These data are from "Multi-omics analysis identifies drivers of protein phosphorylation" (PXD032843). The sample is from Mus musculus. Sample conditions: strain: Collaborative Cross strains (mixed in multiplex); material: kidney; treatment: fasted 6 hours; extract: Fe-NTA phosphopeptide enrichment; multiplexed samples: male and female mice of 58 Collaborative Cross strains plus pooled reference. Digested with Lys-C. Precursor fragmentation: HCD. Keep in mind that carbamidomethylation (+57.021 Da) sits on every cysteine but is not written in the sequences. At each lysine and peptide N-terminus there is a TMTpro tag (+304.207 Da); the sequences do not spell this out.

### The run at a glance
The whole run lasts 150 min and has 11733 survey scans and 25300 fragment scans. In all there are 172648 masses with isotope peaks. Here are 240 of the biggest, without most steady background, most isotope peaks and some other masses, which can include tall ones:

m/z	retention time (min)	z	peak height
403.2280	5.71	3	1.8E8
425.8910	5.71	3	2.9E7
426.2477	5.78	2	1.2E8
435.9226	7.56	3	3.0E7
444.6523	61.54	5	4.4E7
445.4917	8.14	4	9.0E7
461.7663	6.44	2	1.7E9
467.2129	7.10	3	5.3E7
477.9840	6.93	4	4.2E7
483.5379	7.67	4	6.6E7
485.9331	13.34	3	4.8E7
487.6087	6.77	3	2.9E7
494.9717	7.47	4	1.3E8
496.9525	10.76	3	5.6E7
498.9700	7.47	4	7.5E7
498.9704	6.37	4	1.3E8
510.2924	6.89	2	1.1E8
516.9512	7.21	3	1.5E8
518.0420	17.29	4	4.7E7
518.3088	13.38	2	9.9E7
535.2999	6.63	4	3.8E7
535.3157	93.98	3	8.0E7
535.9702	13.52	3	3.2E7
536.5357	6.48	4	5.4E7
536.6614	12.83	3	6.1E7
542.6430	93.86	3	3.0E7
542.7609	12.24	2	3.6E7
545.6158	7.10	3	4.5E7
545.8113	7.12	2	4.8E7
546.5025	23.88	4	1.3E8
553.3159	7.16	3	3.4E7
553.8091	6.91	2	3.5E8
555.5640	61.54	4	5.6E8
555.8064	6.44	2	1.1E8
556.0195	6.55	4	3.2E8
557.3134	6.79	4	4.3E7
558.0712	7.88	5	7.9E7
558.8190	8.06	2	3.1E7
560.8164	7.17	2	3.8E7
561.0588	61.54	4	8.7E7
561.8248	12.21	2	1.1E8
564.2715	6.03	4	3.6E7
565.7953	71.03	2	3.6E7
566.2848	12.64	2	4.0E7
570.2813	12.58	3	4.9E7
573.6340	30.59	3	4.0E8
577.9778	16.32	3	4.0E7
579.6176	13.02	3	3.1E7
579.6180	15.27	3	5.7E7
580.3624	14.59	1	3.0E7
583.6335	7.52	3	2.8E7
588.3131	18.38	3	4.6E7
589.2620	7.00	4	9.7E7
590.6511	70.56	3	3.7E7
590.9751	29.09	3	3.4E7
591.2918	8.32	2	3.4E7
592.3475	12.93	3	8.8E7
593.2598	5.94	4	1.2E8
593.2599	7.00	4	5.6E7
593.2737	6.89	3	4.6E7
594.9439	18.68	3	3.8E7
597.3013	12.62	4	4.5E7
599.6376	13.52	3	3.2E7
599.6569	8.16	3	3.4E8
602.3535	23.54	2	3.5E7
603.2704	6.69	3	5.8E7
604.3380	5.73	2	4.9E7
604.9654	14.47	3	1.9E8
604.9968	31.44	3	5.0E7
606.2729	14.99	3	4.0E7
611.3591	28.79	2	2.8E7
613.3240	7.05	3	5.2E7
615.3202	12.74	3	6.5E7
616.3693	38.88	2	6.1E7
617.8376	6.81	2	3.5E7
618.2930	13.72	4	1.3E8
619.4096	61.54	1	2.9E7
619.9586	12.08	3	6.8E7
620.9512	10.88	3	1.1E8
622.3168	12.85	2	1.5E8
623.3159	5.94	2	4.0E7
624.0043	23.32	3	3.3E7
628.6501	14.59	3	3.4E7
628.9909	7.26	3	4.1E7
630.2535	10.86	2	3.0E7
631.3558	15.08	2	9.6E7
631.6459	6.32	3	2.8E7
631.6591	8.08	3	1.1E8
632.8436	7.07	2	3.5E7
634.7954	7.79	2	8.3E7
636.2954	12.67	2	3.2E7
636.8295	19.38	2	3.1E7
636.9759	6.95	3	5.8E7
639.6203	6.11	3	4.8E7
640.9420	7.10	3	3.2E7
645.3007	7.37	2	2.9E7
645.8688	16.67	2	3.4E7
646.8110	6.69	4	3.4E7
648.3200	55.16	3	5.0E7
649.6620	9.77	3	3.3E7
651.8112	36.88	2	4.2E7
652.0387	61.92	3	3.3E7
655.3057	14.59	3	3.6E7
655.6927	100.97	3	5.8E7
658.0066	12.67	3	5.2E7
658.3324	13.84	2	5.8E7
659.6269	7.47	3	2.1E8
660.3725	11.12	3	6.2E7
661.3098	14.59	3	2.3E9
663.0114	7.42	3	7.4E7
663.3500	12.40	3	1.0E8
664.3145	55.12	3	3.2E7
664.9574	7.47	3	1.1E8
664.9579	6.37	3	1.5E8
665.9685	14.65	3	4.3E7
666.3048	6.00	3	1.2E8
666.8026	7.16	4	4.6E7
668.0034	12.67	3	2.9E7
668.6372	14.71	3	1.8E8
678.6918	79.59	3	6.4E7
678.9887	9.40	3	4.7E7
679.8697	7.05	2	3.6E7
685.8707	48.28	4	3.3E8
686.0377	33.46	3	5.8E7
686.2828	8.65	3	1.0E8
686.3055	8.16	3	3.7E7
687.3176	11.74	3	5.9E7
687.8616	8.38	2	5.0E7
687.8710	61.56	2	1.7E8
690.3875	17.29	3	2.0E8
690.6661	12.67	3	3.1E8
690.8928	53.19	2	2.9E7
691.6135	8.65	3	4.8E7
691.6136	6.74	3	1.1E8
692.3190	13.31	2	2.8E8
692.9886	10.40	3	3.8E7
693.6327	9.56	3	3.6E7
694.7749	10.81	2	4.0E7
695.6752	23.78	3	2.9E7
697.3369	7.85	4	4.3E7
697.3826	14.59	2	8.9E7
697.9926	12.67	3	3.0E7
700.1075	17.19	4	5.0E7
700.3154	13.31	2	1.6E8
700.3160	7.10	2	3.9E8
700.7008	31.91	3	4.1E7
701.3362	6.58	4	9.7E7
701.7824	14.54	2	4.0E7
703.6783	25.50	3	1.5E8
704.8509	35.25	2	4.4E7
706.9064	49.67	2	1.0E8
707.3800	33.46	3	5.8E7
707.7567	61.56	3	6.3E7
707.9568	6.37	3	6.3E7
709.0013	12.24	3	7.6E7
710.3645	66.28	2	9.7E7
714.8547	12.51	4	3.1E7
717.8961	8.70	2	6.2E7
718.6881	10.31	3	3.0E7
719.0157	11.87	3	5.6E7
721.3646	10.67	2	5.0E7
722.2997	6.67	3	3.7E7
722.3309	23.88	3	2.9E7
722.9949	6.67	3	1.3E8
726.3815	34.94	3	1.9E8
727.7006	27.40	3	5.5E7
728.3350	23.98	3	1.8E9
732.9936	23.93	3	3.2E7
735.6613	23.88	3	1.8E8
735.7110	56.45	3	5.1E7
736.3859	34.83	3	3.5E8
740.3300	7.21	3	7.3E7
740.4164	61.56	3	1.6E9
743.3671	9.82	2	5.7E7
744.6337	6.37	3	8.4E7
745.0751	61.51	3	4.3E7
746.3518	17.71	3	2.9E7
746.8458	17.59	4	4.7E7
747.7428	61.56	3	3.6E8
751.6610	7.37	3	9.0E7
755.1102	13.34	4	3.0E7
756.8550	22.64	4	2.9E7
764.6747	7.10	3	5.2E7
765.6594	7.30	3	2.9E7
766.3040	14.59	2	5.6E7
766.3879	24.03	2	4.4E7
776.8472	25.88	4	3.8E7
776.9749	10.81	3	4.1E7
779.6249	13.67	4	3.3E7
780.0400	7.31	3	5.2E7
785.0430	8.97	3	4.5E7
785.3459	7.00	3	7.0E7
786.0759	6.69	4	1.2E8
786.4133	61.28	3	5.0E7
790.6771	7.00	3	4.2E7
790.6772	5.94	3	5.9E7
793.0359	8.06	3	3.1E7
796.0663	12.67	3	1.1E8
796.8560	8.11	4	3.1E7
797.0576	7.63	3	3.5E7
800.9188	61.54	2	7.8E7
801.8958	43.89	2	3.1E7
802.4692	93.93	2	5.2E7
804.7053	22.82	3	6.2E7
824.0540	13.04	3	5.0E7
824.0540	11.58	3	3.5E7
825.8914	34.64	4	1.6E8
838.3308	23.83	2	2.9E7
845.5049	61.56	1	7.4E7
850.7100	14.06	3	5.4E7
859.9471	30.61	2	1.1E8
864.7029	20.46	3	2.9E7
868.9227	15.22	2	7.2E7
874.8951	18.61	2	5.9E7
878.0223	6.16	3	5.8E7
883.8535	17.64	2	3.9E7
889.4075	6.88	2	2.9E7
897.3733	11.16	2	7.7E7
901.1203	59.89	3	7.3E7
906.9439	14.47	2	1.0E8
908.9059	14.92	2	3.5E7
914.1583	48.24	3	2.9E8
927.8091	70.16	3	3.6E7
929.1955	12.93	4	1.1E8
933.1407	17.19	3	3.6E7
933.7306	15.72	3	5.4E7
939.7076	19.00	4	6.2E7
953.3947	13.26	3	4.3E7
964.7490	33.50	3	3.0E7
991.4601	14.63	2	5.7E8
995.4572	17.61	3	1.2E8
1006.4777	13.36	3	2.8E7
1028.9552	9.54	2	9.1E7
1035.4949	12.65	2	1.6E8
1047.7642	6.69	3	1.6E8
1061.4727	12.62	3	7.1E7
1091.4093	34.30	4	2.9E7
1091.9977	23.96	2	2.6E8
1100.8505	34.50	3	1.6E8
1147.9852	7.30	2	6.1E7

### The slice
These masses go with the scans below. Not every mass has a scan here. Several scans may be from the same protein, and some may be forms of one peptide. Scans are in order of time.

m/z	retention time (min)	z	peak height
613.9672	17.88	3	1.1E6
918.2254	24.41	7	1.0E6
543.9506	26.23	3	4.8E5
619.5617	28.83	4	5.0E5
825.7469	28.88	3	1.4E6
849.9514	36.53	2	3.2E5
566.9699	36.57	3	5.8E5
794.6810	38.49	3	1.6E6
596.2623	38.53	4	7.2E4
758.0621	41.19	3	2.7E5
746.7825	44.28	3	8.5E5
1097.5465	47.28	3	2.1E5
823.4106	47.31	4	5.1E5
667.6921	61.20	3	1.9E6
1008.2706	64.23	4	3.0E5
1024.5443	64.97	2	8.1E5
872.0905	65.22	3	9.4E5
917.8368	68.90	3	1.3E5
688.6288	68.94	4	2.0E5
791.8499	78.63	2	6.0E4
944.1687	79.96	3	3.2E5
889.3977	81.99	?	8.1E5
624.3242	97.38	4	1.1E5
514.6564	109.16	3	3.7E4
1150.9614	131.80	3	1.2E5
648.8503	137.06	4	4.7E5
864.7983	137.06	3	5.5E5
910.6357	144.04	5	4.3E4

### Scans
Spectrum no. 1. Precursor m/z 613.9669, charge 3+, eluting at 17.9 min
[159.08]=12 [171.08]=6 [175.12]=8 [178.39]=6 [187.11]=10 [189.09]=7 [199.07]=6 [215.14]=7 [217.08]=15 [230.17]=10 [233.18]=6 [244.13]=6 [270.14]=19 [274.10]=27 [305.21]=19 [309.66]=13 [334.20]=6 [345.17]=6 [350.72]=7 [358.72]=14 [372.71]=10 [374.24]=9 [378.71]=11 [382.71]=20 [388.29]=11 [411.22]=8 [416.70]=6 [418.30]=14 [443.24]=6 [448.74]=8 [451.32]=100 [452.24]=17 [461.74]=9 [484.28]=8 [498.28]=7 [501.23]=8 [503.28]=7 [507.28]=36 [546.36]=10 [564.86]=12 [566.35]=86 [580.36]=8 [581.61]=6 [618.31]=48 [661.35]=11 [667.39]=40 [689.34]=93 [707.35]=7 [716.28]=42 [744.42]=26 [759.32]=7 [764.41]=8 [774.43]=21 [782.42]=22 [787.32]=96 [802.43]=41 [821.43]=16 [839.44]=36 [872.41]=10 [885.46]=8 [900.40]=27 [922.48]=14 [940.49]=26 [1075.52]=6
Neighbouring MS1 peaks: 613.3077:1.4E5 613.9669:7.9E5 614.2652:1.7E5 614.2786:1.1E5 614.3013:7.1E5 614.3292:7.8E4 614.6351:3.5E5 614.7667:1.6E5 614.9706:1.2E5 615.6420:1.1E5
Call: S[Phospho]EDAITGDTDK - near certain, 99%
Assignments: 451.32: y1 | 566.35: y2 | 667.39: y3 | 334.20: y3^2 | 782.42: y4 | 839.44: y5 | 940.49: y6 | 716.28: b3 | 787.32: b4 | 900.40: b5 | 764.41: y4-18 | 382.71: y4-18^2 | 821.43: y5-18 | 411.22: y5-18^2 | 922.48: y6-18 | 461.74: y6-18^2 | 503.28: b2-98 | 618.31: b3-98 | 689.34: b4-98 | 802.43: b5-98 | 1075.52: b8-98 | 759.32: a4 | 872.41: a5 | 159.08: internal TG | 189.09: internal DT-28 | 199.07: internal DT-18 | 215.14: internal IT | 217.08: internal DT | 274.10: internal TGD | 305.21: intact tag

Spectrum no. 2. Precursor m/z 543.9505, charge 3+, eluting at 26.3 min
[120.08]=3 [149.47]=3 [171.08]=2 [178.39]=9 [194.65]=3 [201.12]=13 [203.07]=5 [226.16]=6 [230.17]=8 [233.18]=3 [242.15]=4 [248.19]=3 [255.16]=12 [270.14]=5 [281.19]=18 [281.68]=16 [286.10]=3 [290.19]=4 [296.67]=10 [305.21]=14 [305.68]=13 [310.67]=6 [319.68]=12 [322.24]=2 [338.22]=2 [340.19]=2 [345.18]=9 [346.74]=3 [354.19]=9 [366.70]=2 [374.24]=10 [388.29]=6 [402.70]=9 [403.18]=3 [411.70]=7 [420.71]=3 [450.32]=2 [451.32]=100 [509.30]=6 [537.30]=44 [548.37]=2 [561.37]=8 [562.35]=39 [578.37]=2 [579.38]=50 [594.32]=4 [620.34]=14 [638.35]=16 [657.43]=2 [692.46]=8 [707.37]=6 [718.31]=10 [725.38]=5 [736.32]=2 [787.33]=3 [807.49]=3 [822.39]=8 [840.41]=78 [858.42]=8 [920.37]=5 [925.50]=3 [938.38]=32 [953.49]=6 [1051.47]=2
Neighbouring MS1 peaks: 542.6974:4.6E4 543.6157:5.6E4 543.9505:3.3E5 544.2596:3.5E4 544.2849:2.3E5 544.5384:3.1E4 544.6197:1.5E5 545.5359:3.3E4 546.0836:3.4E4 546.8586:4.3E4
Call: S[Phospho]YTSDLQK - near certain, 99%
Assignments: 451.32: y1 | 226.16: y1^2 | 579.38: y2 | 290.19: y2^2 | 692.46: y3 | 346.74: y3^2 | 807.49: y4 | 736.32: b3 | 938.38: b5 | 1051.47: b6 | 561.37: y2-18 | 562.35: y2-17 | 281.68: y2-17^2 | 338.22: y3-17^2 | 537.30: b2-98 | 638.35: b3-98 | 718.31: b3-18 | 725.38: b4-98 | 840.41: b5-98 | 920.37: b5-18 | 953.49: b6-98 | 203.07: internal SD | 242.15: internal LQ | 305.21: intact tag

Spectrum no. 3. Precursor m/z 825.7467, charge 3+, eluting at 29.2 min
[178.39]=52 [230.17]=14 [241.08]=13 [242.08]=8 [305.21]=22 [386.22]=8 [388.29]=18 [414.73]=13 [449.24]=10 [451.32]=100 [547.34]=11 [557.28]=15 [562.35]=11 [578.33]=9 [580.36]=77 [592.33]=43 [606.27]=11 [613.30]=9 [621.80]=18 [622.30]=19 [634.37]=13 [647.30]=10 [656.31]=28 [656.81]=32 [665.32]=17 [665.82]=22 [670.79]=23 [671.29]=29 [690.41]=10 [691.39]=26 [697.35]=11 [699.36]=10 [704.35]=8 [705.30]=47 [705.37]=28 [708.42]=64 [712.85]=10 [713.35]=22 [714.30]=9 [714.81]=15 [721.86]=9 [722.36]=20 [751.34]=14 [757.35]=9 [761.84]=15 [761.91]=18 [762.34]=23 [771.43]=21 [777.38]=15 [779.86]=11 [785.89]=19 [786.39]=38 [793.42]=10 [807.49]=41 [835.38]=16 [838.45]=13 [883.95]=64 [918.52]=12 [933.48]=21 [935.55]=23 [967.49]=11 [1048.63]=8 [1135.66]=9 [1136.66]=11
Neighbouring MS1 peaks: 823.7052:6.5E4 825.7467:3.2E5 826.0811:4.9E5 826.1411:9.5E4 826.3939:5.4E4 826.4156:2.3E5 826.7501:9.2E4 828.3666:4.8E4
Call: LESHGS[Phospho]SEESLQVQEK - very likely, 90% or LESHGSS[Phospho]EESLQVQEK - long shot, 10%
Assignments (first sequence): 451.32: y1 | 580.36: y2 | 708.42: y3 | 807.49: y4 | 935.55: y5 | 1048.63: y6 | 1135.66: y7 | 547.34: b2 | 634.37: b3 | 771.43: b4 | 386.22: b4^2 | 414.73: b5^2 | 606.27: b8^2 | 670.79: b9^2 | 714.30: b10^2 | 562.35: y2-18 | 690.41: y3-18 | 691.39: y3-17 | 918.52: y5-17 | 449.24: b6-98^2 | 557.28: b8-98^2 | 621.80: b9-98^2 | 665.32: b10-98^2 | 705.30: b10-18^2 | 721.86: b11-98^2 | 761.84: b11-18^2 | 785.89: b12-98^2 | 305.21: intact tag | 622.30: b9-98^2 isotope | 665.82: b10-98^2 isotope | 671.29: b9^2 isotope | 714.81: b10^2 isotope | 762.34: b11-18^2 isotope | 1136.66: y7 isotope

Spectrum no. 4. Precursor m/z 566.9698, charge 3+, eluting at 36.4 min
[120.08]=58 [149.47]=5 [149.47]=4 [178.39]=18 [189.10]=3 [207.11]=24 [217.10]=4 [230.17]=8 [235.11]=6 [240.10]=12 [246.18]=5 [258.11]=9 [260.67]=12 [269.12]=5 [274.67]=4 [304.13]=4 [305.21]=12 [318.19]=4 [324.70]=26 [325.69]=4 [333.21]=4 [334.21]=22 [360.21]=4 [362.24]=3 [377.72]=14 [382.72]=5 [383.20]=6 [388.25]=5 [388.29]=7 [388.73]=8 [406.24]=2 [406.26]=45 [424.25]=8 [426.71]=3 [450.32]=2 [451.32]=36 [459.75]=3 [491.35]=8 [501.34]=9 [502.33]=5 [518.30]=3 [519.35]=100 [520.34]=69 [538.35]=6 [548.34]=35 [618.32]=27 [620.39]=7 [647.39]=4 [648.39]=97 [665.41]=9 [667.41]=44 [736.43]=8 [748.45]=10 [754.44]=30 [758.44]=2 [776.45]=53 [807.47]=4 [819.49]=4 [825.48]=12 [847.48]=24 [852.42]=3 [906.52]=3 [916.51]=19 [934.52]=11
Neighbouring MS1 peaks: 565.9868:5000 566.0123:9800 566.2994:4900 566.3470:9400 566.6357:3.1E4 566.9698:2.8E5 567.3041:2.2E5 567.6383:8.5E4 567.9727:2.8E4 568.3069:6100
Call: TIEQASFS[Phospho]K - near certain, 99%
Assignments: 451.32: y1 | 618.32: y2 | 383.20: y3^2 | 852.42: y4 | 426.71: y4^2 | 406.26: b1 | 519.35: b2 | 648.39: b3 | 776.45: b4 | 847.48: b5 | 934.52: b6 | 520.34: y2-98 | 260.67: y2-98^2 | 667.41: y3-98 | 334.21: y3-98^2 | 754.44: y4-98 | 377.72: y4-98^2 | 825.48: y5-98 | 501.34: b2-18 | 758.44: b4-18 | 916.51: b6-18 | 491.35: a2 | 620.39: a3 | 748.45: a4 | 819.49: a5 | 906.52: a6 | 207.11: internal SF-28 | 217.10: internal SF-18 | 235.11: internal SF | 240.10: internal EQ-18 | 258.11: internal EQ | 120.08: imm F | 305.21: intact tag | 502.33: b2-18 isotope

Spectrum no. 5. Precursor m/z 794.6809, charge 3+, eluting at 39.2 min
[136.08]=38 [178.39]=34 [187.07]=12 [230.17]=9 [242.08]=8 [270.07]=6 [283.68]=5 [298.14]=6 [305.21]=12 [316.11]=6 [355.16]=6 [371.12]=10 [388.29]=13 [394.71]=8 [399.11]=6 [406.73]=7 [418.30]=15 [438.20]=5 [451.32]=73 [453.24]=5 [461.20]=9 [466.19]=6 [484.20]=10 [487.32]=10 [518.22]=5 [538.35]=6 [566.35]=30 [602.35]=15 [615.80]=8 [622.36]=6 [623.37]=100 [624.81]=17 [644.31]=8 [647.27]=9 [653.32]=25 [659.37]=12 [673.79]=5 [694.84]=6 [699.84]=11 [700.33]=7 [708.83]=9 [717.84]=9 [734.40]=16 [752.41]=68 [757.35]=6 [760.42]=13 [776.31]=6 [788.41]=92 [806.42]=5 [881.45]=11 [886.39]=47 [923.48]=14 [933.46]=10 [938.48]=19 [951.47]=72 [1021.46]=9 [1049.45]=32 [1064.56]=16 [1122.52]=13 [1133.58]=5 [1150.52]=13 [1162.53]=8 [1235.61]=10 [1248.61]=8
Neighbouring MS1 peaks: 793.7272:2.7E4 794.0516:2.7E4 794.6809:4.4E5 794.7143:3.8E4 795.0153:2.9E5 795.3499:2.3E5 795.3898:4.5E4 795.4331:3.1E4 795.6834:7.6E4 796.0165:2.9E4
Call: LS[Phospho]DGEYIS[Phospho]DGEEGDK - near certain, 99%
Assignments: 451.32: y1 | 566.35: y2 | 283.68: y2^2 | 623.37: y3 | 752.41: y4 | 881.45: y5 | 938.48: y6 | 418.30: b1 | 700.33: b3 | 757.35: b4 | 886.39: b5 | 1049.45: b6 | 1162.53: b7 | 734.40: y4-18 | 1122.52: y8-98 | 1235.61: y9-98 | 699.84: y10-98^2 | 487.32: b2-98 | 602.35: b3-98 | 659.37: b4-98 | 788.41: b5-98 | 951.47: b6-98 | 1064.56: b7-98 | 1021.46: a6 | 187.07: internal GE | 316.11: internal GEE | 136.08: imm Y | 305.21: intact tag

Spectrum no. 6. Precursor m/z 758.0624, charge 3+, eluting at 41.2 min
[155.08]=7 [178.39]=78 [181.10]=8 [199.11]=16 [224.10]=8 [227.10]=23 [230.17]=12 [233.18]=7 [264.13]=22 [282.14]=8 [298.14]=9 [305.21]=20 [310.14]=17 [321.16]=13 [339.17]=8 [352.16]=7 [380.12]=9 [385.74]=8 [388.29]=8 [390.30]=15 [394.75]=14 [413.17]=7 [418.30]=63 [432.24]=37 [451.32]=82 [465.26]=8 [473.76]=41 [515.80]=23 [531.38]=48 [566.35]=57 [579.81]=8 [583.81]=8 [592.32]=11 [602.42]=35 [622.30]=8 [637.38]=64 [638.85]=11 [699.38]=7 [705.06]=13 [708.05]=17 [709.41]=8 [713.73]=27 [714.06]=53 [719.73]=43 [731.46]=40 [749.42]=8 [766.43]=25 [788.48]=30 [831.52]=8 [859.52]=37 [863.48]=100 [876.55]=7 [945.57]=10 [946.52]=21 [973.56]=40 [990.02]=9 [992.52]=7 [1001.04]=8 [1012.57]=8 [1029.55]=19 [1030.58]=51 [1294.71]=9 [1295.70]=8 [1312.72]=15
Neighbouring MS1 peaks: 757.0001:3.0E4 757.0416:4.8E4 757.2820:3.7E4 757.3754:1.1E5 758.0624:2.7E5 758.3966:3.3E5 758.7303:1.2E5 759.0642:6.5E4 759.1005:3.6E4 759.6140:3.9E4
Call: IIAEGANGPTT[Phospho]PEADK - very likely, 95%
Assignments: 451.32: y1 | 566.35: y2 | 637.38: y3 | 766.43: y4 | 863.48: y5 | 432.24: y5^2 | 418.30: b1 | 531.38: b2 | 602.42: b3 | 731.46: b4 | 788.48: b5 | 859.52: b6 | 973.56: b7 | 1030.58: b8 | 946.52: y6-98 | 473.76: y6-98^2 | 1012.57: b8-18 | 390.30: a1 | 831.52: a6 | 945.57: a7 | 155.08: internal GP | 181.10: internal PT-18 | 199.11: internal PT | 227.10: internal PE | 298.14: internal PEA | 380.12: internal PTT[Phospho] | 413.17: internal PEAD | 305.21: intact tag

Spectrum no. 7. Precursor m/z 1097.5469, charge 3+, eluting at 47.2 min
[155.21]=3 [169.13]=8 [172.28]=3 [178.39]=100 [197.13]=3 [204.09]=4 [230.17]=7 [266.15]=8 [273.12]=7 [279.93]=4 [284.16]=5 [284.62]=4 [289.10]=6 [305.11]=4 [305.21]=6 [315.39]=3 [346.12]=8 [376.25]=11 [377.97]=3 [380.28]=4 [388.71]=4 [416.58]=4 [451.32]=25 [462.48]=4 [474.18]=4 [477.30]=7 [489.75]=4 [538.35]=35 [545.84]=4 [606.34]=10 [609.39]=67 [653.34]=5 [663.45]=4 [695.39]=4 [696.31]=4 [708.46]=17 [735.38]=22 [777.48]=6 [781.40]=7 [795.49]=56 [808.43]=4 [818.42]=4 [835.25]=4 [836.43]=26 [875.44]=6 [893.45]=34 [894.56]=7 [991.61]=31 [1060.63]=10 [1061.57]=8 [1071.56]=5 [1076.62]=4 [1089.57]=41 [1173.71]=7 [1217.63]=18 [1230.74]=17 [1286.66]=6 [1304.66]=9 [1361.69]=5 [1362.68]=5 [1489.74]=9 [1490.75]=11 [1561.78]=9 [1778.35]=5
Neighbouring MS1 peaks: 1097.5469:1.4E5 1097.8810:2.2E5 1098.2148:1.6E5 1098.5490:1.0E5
Call: ATEETGPVQSGQANCQGLS[Phospho]PVSVASK - near certain, 99%
Assignments: 451.32: y1 | 538.35: y2 | 609.39: y3 | 708.46: y4 | 795.49: y5 | 894.56: y6 | 991.61: y7 | 376.25: b1 | 477.30: b2 | 606.34: b3 | 735.38: b4 | 836.43: b5 | 893.45: b6 | 1089.57: b8 | 1217.63: b9 | 1304.66: b10 | 1361.69: b11 | 1489.74: b12 | 777.48: y5-18 | 1060.63: y8-98 | 1173.71: y9-98 | 1230.74: y10-98 | 818.42: b5-18 | 875.44: b6-18 | 1071.56: b8-18 | 1286.66: b10-18 | 808.43: a5 | 1061.57: a8 | 169.13: internal PV-28 | 197.13: internal PV | 266.15: internal PVS-18 | 273.12: internal QSG | 284.16: internal PVS | 289.10: internal CQ | 346.12: internal ANC | 474.18: internal QANC | 305.21: intact tag | 1362.68: b11 isotope | 1490.75: b12 isotope

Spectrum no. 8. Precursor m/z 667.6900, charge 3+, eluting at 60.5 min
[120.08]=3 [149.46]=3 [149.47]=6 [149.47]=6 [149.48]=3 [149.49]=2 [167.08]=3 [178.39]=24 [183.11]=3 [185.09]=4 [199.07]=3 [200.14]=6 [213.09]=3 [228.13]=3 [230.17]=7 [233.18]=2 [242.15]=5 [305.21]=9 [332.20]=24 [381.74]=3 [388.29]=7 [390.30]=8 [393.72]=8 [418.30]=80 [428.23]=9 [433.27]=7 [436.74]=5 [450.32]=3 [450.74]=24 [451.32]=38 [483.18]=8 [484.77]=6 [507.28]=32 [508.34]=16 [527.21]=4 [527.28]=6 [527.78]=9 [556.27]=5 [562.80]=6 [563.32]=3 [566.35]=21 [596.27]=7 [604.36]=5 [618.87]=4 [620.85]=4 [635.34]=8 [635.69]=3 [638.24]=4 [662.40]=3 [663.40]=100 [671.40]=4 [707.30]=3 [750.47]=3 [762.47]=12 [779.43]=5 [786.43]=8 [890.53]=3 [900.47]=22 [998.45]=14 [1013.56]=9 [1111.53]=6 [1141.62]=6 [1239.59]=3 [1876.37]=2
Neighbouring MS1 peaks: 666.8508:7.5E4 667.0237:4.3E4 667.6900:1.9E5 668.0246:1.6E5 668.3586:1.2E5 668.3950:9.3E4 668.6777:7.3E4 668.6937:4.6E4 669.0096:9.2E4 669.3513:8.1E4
Call: LPSS[Phospho]DNLQVPDK - toss-up, 55% or LPS[Phospho]SDNLQVPDK - toss-up, 40%
Assignments (first sequence): 451.32: y1 | 566.35: y2 | 663.40: y3 | 332.20: y3^2 | 762.47: y4 | 381.74: y4^2 | 890.53: y5 | 418.30: b1 | 998.45: b6 | 1111.53: b7 | 1239.59: b8 | 671.40: b4-98 | 786.43: b5-98 | 900.47: b6-98 | 1013.56: b7-98 | 1141.62: b8-98 | 390.30: a1 | 167.08: internal PS-18 | 185.09: internal PS | 200.14: internal NL-28 | 213.09: internal PD | 228.13: internal NL | 242.15: internal LQ | 305.21: intact tag

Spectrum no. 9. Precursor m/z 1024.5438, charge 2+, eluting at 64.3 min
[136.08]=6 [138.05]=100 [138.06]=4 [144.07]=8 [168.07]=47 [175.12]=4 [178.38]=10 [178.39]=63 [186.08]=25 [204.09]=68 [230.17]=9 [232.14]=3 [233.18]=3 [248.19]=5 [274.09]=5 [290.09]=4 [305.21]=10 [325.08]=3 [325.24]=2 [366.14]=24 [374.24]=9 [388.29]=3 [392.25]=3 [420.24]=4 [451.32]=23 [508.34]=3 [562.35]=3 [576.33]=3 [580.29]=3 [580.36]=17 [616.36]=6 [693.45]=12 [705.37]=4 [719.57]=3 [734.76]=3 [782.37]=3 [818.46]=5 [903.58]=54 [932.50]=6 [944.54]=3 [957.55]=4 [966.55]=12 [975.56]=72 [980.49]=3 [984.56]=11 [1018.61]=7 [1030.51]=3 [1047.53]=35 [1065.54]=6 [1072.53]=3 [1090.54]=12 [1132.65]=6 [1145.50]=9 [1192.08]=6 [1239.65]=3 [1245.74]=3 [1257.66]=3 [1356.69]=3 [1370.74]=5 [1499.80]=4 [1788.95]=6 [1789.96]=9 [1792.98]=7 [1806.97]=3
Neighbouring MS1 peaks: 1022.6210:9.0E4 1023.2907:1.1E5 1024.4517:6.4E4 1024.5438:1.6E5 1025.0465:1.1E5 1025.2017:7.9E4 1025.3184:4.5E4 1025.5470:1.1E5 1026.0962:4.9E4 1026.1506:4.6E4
Call: STT[Phospho]ELNDPLIEK - toss-up, 40% or ST[Phospho]TELNDPLIEK - long shot, 30% or S[Phospho]TTELNDPLIEK - long shot, 25%
Assignments (first sequence): 451.32: y1 | 580.36: y2 | 693.45: y3 | 903.58: y5 | 1018.61: y6 | 1132.65: y7 | 1245.74: y8 | 392.25: b1 | 1145.50: b7 | 562.35: y2-18 | 576.33: b3-98 | 705.37: b4-98 | 818.46: b5-98 | 932.50: b6-98 | 1047.53: b7-98 | 1257.66: b9-98 | 1370.74: b10-98 | 1499.80: b11-98 | 975.56: p-98^2 | 305.21: intact tag

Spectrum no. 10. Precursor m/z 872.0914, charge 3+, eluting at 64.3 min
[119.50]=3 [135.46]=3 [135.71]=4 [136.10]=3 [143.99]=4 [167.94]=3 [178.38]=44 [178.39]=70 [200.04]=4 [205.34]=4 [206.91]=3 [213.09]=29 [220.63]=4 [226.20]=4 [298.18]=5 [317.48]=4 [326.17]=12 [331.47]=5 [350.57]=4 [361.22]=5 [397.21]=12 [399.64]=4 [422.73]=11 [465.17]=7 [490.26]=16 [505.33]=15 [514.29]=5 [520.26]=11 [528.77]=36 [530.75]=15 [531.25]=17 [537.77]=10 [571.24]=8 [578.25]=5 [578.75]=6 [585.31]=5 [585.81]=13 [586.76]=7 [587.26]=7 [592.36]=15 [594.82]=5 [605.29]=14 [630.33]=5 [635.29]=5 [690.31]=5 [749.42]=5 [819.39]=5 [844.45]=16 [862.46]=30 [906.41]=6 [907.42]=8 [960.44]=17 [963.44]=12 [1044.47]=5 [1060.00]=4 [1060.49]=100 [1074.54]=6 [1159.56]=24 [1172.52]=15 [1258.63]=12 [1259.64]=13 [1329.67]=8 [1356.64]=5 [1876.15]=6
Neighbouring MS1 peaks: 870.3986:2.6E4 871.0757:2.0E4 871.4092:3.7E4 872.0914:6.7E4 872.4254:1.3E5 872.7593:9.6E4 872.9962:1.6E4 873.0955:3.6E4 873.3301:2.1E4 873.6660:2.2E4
Call: SISS[Phospho]SNPDLAVVPGSVDDEVSR - toss-up, 50% or SISSS[Phospho]NPDLAVVPGSVDDEVSR - toss-up, 45%
Assignments (first sequence): 361.22: y3 | 490.26: y4 | 605.29: y5 | 819.39: y7 | 906.41: y8 | 963.44: y9 | 1060.49: y10 | 530.75: y10^2 | 1159.56: y11 | 1258.63: y12 | 1329.67: y13 | 505.33: b2 | 592.36: b3 | 960.44: b6 | 1172.52: b8 | 1356.64: b10 | 862.46: b6-98 | 1074.54: b8-98 | 213.09: internal PD | 326.17: internal PDL | 397.21: internal PDLA | 571.24: internal PGSVDD | 531.25: y10^2 isotope | 1259.64: y12 isotope

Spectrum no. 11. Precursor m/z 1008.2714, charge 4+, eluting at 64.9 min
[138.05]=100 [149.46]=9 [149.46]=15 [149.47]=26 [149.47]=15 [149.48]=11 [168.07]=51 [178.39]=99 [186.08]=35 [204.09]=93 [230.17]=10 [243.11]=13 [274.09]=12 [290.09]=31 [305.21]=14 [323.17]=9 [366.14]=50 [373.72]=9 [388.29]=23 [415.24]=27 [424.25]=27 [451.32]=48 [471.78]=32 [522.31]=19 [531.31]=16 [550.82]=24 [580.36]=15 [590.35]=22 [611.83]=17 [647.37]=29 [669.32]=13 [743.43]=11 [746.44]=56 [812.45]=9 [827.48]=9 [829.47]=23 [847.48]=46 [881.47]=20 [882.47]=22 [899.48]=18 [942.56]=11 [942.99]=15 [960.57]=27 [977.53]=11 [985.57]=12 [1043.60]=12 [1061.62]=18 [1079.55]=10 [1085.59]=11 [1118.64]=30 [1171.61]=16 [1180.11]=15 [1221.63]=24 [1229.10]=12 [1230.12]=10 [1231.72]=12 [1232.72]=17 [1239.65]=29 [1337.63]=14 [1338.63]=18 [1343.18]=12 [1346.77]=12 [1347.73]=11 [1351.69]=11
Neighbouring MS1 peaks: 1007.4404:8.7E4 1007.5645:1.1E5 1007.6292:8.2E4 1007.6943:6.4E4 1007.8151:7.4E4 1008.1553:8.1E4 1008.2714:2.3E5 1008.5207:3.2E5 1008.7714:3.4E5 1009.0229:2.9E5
Call: AVDGVTLTGINQTGDQSGQNKPGSVSS[Phospho]YEK - very likely, 85% or AVDGVTLTGINQTGDQSGQNKPGSVS[Phospho]SYEK - long shot, 15%
Assignments (first sequence): 451.32: y1 | 580.36: y2 | 743.43: y3 | 1337.63: y9 | 669.32: y9^2 | 590.35: b3 | 647.37: b4 | 746.44: b5 | 847.48: b6 | 960.57: b7 | 1061.62: b8 | 1118.64: b9 | 1231.72: b10 | 812.45: y4-98 | 899.48: y5-98 | 1085.59: y7-98 | 1239.65: y9-98 | 1230.12: y18-98^2 | 829.47: b6-18 | 942.56: b7-18 | 1043.60: b8-18 | 305.21: intact tag | 1232.72: b10 isotope | 1338.63: y9 isotope

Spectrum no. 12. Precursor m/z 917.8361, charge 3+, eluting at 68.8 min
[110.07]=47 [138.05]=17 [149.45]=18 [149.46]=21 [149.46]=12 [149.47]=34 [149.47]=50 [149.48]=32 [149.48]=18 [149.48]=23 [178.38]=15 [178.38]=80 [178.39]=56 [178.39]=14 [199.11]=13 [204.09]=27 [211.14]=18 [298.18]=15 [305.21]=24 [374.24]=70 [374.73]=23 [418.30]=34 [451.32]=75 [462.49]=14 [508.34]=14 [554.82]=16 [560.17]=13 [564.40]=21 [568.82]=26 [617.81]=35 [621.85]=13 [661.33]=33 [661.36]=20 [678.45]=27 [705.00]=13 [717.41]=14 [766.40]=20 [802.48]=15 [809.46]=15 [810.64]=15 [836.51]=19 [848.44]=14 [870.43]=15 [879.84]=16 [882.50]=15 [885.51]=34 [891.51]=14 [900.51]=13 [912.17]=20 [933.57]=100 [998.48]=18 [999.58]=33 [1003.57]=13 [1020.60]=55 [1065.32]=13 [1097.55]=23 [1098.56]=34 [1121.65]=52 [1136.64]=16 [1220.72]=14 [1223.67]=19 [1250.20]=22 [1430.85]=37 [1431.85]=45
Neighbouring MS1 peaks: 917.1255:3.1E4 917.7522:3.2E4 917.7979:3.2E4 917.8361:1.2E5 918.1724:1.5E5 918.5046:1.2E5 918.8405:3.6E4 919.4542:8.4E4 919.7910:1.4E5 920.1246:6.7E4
Call: S[Phospho]PTLSQVHSPLVTSPSANLK - near certain, 98%
Assignments: 451.32: y1 | 564.40: y2 | 678.45: y3 | 836.51: y5 | 933.57: y6 | 1020.60: y7 | 1121.65: y8 | 1220.72: y9 | 1430.85: y11 | 870.43: b5 | 998.48: b6 | 1097.55: b7 | 617.81: b8^2 | 661.33: b9^2 | 766.40: b11^2 | 1003.57: y7-17 | 900.51: b6-98 | 999.58: b7-98 | 1136.64: b8-98 | 568.82: b8-98^2 | 1223.67: b9-98 | 717.41: b11-98^2 | 912.17: p-17^3 | 199.11: internal PT | 211.14: internal PL | 298.18: internal SPL | 110.07: imm H | 305.21: intact tag | 1431.85: y11 isotope

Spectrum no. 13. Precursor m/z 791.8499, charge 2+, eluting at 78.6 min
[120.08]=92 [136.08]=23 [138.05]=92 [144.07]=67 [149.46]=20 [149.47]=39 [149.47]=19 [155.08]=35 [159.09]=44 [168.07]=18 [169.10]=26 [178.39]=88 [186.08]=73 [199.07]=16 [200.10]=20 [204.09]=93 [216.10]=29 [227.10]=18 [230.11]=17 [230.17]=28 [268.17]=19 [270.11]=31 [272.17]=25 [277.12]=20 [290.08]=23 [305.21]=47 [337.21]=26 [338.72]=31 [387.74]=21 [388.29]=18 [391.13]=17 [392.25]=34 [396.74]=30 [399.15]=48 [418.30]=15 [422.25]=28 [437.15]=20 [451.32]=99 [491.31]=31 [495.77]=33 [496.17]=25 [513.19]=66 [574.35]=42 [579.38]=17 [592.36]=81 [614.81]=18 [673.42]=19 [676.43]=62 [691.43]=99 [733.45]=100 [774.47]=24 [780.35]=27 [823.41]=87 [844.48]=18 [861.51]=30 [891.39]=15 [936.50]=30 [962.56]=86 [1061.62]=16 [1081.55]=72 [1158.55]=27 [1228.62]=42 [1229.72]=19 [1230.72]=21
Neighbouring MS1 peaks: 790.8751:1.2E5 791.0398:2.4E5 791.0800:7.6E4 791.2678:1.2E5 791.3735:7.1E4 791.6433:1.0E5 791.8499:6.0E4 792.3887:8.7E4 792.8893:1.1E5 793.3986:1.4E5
Call: unassigned

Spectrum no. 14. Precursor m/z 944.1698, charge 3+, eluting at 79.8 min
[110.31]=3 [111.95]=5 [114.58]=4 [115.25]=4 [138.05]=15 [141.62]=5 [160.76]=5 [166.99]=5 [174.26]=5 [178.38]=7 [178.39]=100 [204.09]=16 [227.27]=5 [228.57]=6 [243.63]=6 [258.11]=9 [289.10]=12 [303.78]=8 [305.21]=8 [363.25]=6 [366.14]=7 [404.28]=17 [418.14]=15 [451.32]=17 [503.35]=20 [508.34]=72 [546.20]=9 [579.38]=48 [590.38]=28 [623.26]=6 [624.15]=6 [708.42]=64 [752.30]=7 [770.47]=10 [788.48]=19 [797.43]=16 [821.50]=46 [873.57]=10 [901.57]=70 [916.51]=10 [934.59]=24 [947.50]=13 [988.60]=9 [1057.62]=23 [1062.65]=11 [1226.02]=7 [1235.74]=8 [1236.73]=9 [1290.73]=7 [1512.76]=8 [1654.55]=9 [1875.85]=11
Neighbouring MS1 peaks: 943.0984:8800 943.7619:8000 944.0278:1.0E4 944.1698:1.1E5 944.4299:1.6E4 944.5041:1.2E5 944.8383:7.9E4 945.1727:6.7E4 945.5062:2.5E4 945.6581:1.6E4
Call: VVSPTISS[Phospho]PVCQEQLIEAGK - near certain, 98%
Assignments: 451.32: y1 | 508.34: y2 | 579.38: y3 | 708.42: y4 | 821.50: y5 | 934.59: y6 | 1062.65: y7 | 404.28: b1 | 503.35: b2 | 590.38: b3 | 788.48: b5 | 901.57: b6 | 988.60: b7 | 770.47: b5-18 | 1057.62: b8-98 | 873.57: a6 | 258.11: internal QE | 289.10: internal CQ | 418.14: internal CQE | 546.20: internal CQEQ | 305.21: intact tag

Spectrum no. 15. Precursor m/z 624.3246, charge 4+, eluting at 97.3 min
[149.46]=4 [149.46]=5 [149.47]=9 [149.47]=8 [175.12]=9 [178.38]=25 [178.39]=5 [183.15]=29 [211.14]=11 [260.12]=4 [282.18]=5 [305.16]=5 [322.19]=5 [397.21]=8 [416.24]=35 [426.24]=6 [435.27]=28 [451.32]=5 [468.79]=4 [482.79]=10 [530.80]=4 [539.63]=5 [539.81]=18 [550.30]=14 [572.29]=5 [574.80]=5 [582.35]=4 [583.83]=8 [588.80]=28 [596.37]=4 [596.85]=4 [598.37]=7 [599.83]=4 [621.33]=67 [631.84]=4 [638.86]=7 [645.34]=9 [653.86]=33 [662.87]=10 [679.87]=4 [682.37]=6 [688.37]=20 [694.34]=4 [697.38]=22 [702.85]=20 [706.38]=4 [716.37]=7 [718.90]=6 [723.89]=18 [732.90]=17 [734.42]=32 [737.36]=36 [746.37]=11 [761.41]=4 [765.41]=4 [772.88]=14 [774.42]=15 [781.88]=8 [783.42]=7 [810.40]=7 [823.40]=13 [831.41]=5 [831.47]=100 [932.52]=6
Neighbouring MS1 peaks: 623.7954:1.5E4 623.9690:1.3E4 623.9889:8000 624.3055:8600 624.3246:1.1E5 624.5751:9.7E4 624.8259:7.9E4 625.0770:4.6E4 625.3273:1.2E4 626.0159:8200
Call: HRPSS[Phospho]LNLDSATPIADLFR - toss-up, 55% or HRPS[Phospho]SLNLDSATPIADLFR - toss-up, 45%
Assignments (first sequence): 175.12: y1 | 322.19: y2 | 435.27: y3 | 550.30: y4 | 621.33: y5 | 734.42: y6 | 831.47: y7 | 416.24: y7^2 | 932.52: y8 | 598.37: b2 | 588.80: b7^2 | 645.34: b8^2 | 702.85: b9^2 | 746.37: b10^2 | 781.88: b11^2 | 305.16: y2-17 | 426.24: b5-98^2 | 482.79: b6-98^2 | 539.81: b7-98^2 | 653.86: b9-98^2 | 694.34: b9-17^2 | 697.38: b10-98^2 | 737.36: b10-18^2 | 732.90: b11-98^2 | 772.88: b11-18^2 | 783.42: b12-98^2 | 823.40: b12-18^2 | 599.83: p-98^4 | 183.15: internal PI-28 | 211.14: internal PI | 260.12: internal SAT | 282.18: internal PIA | 397.21: internal PIAD

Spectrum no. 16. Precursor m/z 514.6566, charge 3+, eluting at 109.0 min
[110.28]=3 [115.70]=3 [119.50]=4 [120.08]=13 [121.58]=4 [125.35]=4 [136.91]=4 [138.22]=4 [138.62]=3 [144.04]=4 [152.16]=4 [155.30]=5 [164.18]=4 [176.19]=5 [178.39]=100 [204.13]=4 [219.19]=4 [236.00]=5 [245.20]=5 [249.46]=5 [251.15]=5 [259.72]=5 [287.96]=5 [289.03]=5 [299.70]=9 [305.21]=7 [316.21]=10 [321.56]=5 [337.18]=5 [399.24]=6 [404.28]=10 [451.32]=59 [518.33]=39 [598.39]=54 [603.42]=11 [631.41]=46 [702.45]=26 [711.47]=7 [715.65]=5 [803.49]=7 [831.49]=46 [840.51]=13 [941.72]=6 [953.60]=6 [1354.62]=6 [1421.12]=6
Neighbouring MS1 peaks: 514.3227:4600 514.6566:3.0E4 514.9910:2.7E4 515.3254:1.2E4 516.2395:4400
Call: VNLAELFK - near certain, 98%
Assignments: 451.32: y1 | 598.39: y2 | 299.70: y2^2 | 711.47: y3 | 840.51: y4 | 404.28: b1 | 518.33: b2 | 631.41: b3 | 702.45: b4 | 831.49: b5 | 603.42: a3 | 803.49: a5 | 120.08: imm F | 305.21: intact tag

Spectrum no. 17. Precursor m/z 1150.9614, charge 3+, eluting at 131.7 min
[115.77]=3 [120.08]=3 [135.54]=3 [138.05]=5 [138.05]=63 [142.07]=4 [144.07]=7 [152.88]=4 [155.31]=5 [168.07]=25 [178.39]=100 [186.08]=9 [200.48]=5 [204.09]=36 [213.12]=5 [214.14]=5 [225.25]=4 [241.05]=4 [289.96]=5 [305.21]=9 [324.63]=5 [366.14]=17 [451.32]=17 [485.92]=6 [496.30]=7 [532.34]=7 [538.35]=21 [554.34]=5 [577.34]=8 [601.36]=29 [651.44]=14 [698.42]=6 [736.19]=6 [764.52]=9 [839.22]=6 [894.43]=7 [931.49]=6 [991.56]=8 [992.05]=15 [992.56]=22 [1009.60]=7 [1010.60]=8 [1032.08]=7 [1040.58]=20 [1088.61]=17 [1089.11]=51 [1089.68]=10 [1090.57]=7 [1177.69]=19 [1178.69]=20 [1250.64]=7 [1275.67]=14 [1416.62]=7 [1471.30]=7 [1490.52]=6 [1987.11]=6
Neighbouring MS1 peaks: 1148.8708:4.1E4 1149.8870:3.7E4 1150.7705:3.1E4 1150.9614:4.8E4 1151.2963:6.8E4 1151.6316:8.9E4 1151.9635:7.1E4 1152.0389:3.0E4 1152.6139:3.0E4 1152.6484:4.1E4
Call: NLS[Phospho]PPLTPAPPPPTPLEEEPEVLLSK - likely, 80% or NLSPPLT[Phospho]PAPPPPTPLEEEPEVLLSK - long shot, 10%
Assignments (first sequence): 451.32: y1 | 538.35: y2 | 651.44: y3 | 764.52: y4 | 1089.68: y7 | 991.56: y15^2 | 1088.61: y17^2 | 532.34: b2 | 1275.67: b9 | 601.36: b3-98 | 698.42: b4-98 | 1009.60: b7-98 | 1177.69: b9-98 | 577.34: internal PPLTPA | 305.21: intact tag | 992.05: y15^2 isotope | 992.56: y15^2 2nd isotope | 1010.60: b7-98 isotope | 1178.69: b9-98 isotope

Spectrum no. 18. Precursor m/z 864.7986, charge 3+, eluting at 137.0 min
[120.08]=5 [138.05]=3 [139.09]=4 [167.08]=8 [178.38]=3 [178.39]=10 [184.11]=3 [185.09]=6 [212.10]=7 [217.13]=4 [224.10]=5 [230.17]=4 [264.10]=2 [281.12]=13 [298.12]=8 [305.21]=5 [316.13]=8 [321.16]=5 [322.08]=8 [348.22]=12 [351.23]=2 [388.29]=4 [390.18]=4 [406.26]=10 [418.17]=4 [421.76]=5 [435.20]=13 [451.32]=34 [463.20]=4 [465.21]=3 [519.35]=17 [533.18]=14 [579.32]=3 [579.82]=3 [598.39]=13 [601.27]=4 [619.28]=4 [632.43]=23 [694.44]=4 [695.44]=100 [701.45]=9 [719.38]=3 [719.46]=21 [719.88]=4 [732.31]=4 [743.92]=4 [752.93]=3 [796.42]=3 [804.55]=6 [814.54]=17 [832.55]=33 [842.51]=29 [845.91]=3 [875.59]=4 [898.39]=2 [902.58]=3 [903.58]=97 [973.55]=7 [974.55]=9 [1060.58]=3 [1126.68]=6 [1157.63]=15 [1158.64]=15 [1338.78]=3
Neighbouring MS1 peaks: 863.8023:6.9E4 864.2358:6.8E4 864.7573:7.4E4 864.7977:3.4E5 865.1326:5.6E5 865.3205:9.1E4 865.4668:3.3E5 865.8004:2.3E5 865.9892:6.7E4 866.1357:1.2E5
Call: TLISLAPGS[Phospho]PNPSMFPFK - near certain, 99%
Assignments: 451.32: y1 | 598.39: y2 | 695.44: y3 | 348.22: y3^2 | 842.51: y4 | 421.76: y4^2 | 973.55: y5 | 1060.58: y6 | 1157.63: y7 | 579.32: y7^2 | 406.26: b1 | 519.35: b2 | 632.43: b3 | 719.46: b4 | 832.55: b5 | 903.58: b6 | 719.38: y10-98^2 | 796.42: y12-98^2 | 701.45: b4-18 | 814.54: b5-18 | 1126.68: b9-98 | 804.55: a5 | 875.59: a6 | 167.08: internal PS-18 | 184.11: internal PN-28 | 185.09: internal PS | 212.10: internal PN | 298.12: internal PSM-18 | 316.13: internal PSM | 322.08: internal PGS[Phospho] | 463.20: internal PSMF | 533.18: internal PGS[Phospho]PN | 120.08: imm F | 305.21: intact tag | 579.82: y7^2 isotope | 719.88: y10-98^2 isotope | 1158.64: y7 isotope

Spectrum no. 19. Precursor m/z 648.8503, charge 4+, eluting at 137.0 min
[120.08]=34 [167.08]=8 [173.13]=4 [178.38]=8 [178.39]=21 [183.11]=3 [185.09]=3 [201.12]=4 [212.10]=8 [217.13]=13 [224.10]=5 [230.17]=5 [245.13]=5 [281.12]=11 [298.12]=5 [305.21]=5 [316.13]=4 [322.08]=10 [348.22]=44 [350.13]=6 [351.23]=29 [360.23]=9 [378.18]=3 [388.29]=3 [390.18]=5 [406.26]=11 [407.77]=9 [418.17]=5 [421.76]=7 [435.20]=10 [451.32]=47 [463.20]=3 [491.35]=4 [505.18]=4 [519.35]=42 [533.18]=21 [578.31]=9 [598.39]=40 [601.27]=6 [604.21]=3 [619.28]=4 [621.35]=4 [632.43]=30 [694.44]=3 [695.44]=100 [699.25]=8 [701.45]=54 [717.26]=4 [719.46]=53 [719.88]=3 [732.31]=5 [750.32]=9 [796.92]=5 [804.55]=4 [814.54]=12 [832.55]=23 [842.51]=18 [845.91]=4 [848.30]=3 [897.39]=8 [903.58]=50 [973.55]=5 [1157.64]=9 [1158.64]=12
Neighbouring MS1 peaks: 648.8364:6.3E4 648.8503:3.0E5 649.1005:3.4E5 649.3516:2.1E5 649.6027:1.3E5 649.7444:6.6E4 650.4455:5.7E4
The same neutral mass as scan 18, in a different charge state and at about the same time. Recurring here: that scan's y1, y2, y3, y3^2, y4, y4^2, y5 and y7.
Call: TLISLAPGS[Phospho]PNPSMFPFK - very likely, 95%
Assignments: 451.32: y1 | 598.39: y2 | 695.44: y3 | 348.22: y3^2 | 842.51: y4 | 421.76: y4^2 | 973.55: y5 | 1157.64: y7 | 406.26: b1 | 519.35: b2 | 632.43: b3 | 719.46: b4 | 832.55: b5 | 903.58: b6 | 701.45: b4-18 | 814.54: b5-18 | 491.35: a2 | 804.55: a5 | 167.08: internal PS-18 | 173.13: internal IS-28 | 183.11: internal IS-18 | 185.09: internal PS | 201.12: internal IS | 212.10: internal PN | 217.13: internal FP-28 | 245.13: internal FP | 298.12: internal PSM-18 | 316.13: internal PSM | 322.08: internal PGS[Phospho] | 463.20: internal PSMF | 533.18: internal PGS[Phospho]PN | 120.08: imm F | 305.21: intact tag | 1158.64: y7 isotope

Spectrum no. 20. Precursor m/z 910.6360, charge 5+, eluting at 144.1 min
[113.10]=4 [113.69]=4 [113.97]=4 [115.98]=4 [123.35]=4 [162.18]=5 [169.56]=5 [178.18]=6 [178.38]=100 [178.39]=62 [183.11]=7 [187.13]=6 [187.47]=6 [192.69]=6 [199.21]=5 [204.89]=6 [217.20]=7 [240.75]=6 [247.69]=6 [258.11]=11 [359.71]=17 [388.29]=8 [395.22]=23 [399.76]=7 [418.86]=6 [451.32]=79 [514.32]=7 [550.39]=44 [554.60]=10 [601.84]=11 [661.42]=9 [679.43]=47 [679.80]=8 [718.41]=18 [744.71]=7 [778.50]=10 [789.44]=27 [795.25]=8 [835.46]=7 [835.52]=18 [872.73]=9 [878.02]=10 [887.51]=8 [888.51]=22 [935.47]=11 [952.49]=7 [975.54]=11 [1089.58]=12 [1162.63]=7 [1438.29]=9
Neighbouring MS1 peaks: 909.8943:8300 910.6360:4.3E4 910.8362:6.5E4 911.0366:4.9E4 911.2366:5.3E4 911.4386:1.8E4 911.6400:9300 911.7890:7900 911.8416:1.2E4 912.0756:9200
Call: VQGEAVSNIQENTQTPTVQEESEEEEVDET[Phospho]GVEVK - toss-up, 45% or VQGEAVSNIQENTQTPTVQEES[Phospho]EEEEVDETGVEVK - long shot, 15% or VQGEAVSNIQENTQT[Phospho]PTVQEESEEEEVDETGVEVK - long shot, 15% or VQGEAVSNIQENTQTPT[Phospho]VQEESEEEEVDETGVEVK - long shot, 10% or another sequence or form - long shot, 15%
Assignments (first sequence): 451.32: y1 | 550.39: y2 | 679.43: y3 | 778.50: y4 | 835.52: y5 | 718.41: b4 | 789.44: b5 | 888.51: b6 | 975.54: b7 | 1089.58: b8 | 661.42: y3-18 | 1162.63: y8-98 | 258.11: internal QE

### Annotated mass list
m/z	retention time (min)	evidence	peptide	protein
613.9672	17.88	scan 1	S[Phospho]EDAITGDTDK	Ank3
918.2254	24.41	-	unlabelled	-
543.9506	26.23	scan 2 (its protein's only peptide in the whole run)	S[Phospho]YTSDLQK	Lmo7 (rests on one peptide)
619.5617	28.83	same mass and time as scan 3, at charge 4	LESHGS[Phospho]SEESLQVQEK (site uncertain)	Vcan
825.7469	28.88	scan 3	LESHGS[Phospho]SEESLQVQEK (site uncertain)	Vcan
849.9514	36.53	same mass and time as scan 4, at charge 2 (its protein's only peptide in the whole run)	TIEQASFS[Phospho]K	Tmt1a (rests on one peptide)
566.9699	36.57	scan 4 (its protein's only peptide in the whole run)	TIEQASFS[Phospho]K	Tmt1a (rests on one peptide)
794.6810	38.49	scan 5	LS[Phospho]DGEYIS[Phospho]DGEEGDK	Ank3
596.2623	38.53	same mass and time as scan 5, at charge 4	LS[Phospho]DGEYIS[Phospho]DGEEGDK	Ank3
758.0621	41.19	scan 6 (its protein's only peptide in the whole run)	IIAEGANGPTT[Phospho]PEADK	Glud1 (rests on one peptide)
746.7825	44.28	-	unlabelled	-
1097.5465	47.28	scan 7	ATEETGPVQSGQANCQGLS[Phospho]PVSVASK	Trps1
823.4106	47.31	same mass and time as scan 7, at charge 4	ATEETGPVQSGQANCQGLS[Phospho]PVSVASK	Trps1
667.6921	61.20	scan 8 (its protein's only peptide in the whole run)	LPSS[Phospho]DNLQVPDK (site uncertain)	Chrm3 (rests on one peptide)
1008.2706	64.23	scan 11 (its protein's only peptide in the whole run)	AVDGVTLTGINQTGDQSGQNKPGSVSS[Phospho]YEK (site uncertain)	Pacsin2 (rests on one peptide)
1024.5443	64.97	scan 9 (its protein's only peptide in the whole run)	STT[Phospho]ELNDPLIEK (site uncertain)	Lmo7 (rests on one peptide)
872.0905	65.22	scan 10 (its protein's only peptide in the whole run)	SISS[Phospho]SNPDLAVVPGSVDDEVSR (site uncertain)	Dock6 (rests on one peptide)
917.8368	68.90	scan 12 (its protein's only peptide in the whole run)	S[Phospho]PTLSQVHSPLVTSPSANLK	Bcl9l (rests on one peptide)
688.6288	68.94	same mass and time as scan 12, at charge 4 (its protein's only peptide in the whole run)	S[Phospho]PTLSQVHSPLVTSPSANLK	Bcl9l (rests on one peptide)
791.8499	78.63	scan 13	unlabelled	-
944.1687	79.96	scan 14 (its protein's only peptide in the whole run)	VVSPTISS[Phospho]PVCQEQLIEAGK	Tln2 (rests on one peptide)
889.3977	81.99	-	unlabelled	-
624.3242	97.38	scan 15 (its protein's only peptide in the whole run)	HRPSS[Phospho]LNLDSATPIADLFR (site uncertain)	Arhgap31 (rests on one peptide)
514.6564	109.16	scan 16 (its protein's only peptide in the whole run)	VNLAELFK	Prdx5 (rests on one peptide)
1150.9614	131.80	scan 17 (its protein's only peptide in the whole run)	NLS[Phospho]PPLTPAPPPPTPLEEEPEVLLSK (site uncertain)	Arhgap31 (rests on one peptide)
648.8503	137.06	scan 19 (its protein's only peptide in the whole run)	TLISLAPGS[Phospho]PNPSMFPFK	Aadat (rests on one peptide)
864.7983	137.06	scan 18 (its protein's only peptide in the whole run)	TLISLAPGS[Phospho]PNPSMFPFK	Aadat (rests on one peptide)
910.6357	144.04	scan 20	VQGEAVSNIQENTQTPTVQEESEEEEVDET[Phospho]GVEVK (site uncertain)	Naca

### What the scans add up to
- Scans 1 and 5: 2 peptides of Ankyrin-3 (Ank3, G5E8K5). These scans cover residues 843-857 and 873-883 of its 1961 residues.
- Scans 2 and 9: 2 peptides of LIM domain only 7 (Lmo7, A0AAQ4VMW3). These scans cover residues 699-706 and 1460-1471 of its 1713 residues.
- Scans 15 and 17: 2 peptides of Rho GTPase-activating protein 31 (Arhgap31, A6X8Z5). These scans cover residues 763-788 and 1089-1107 of its 1425 residues.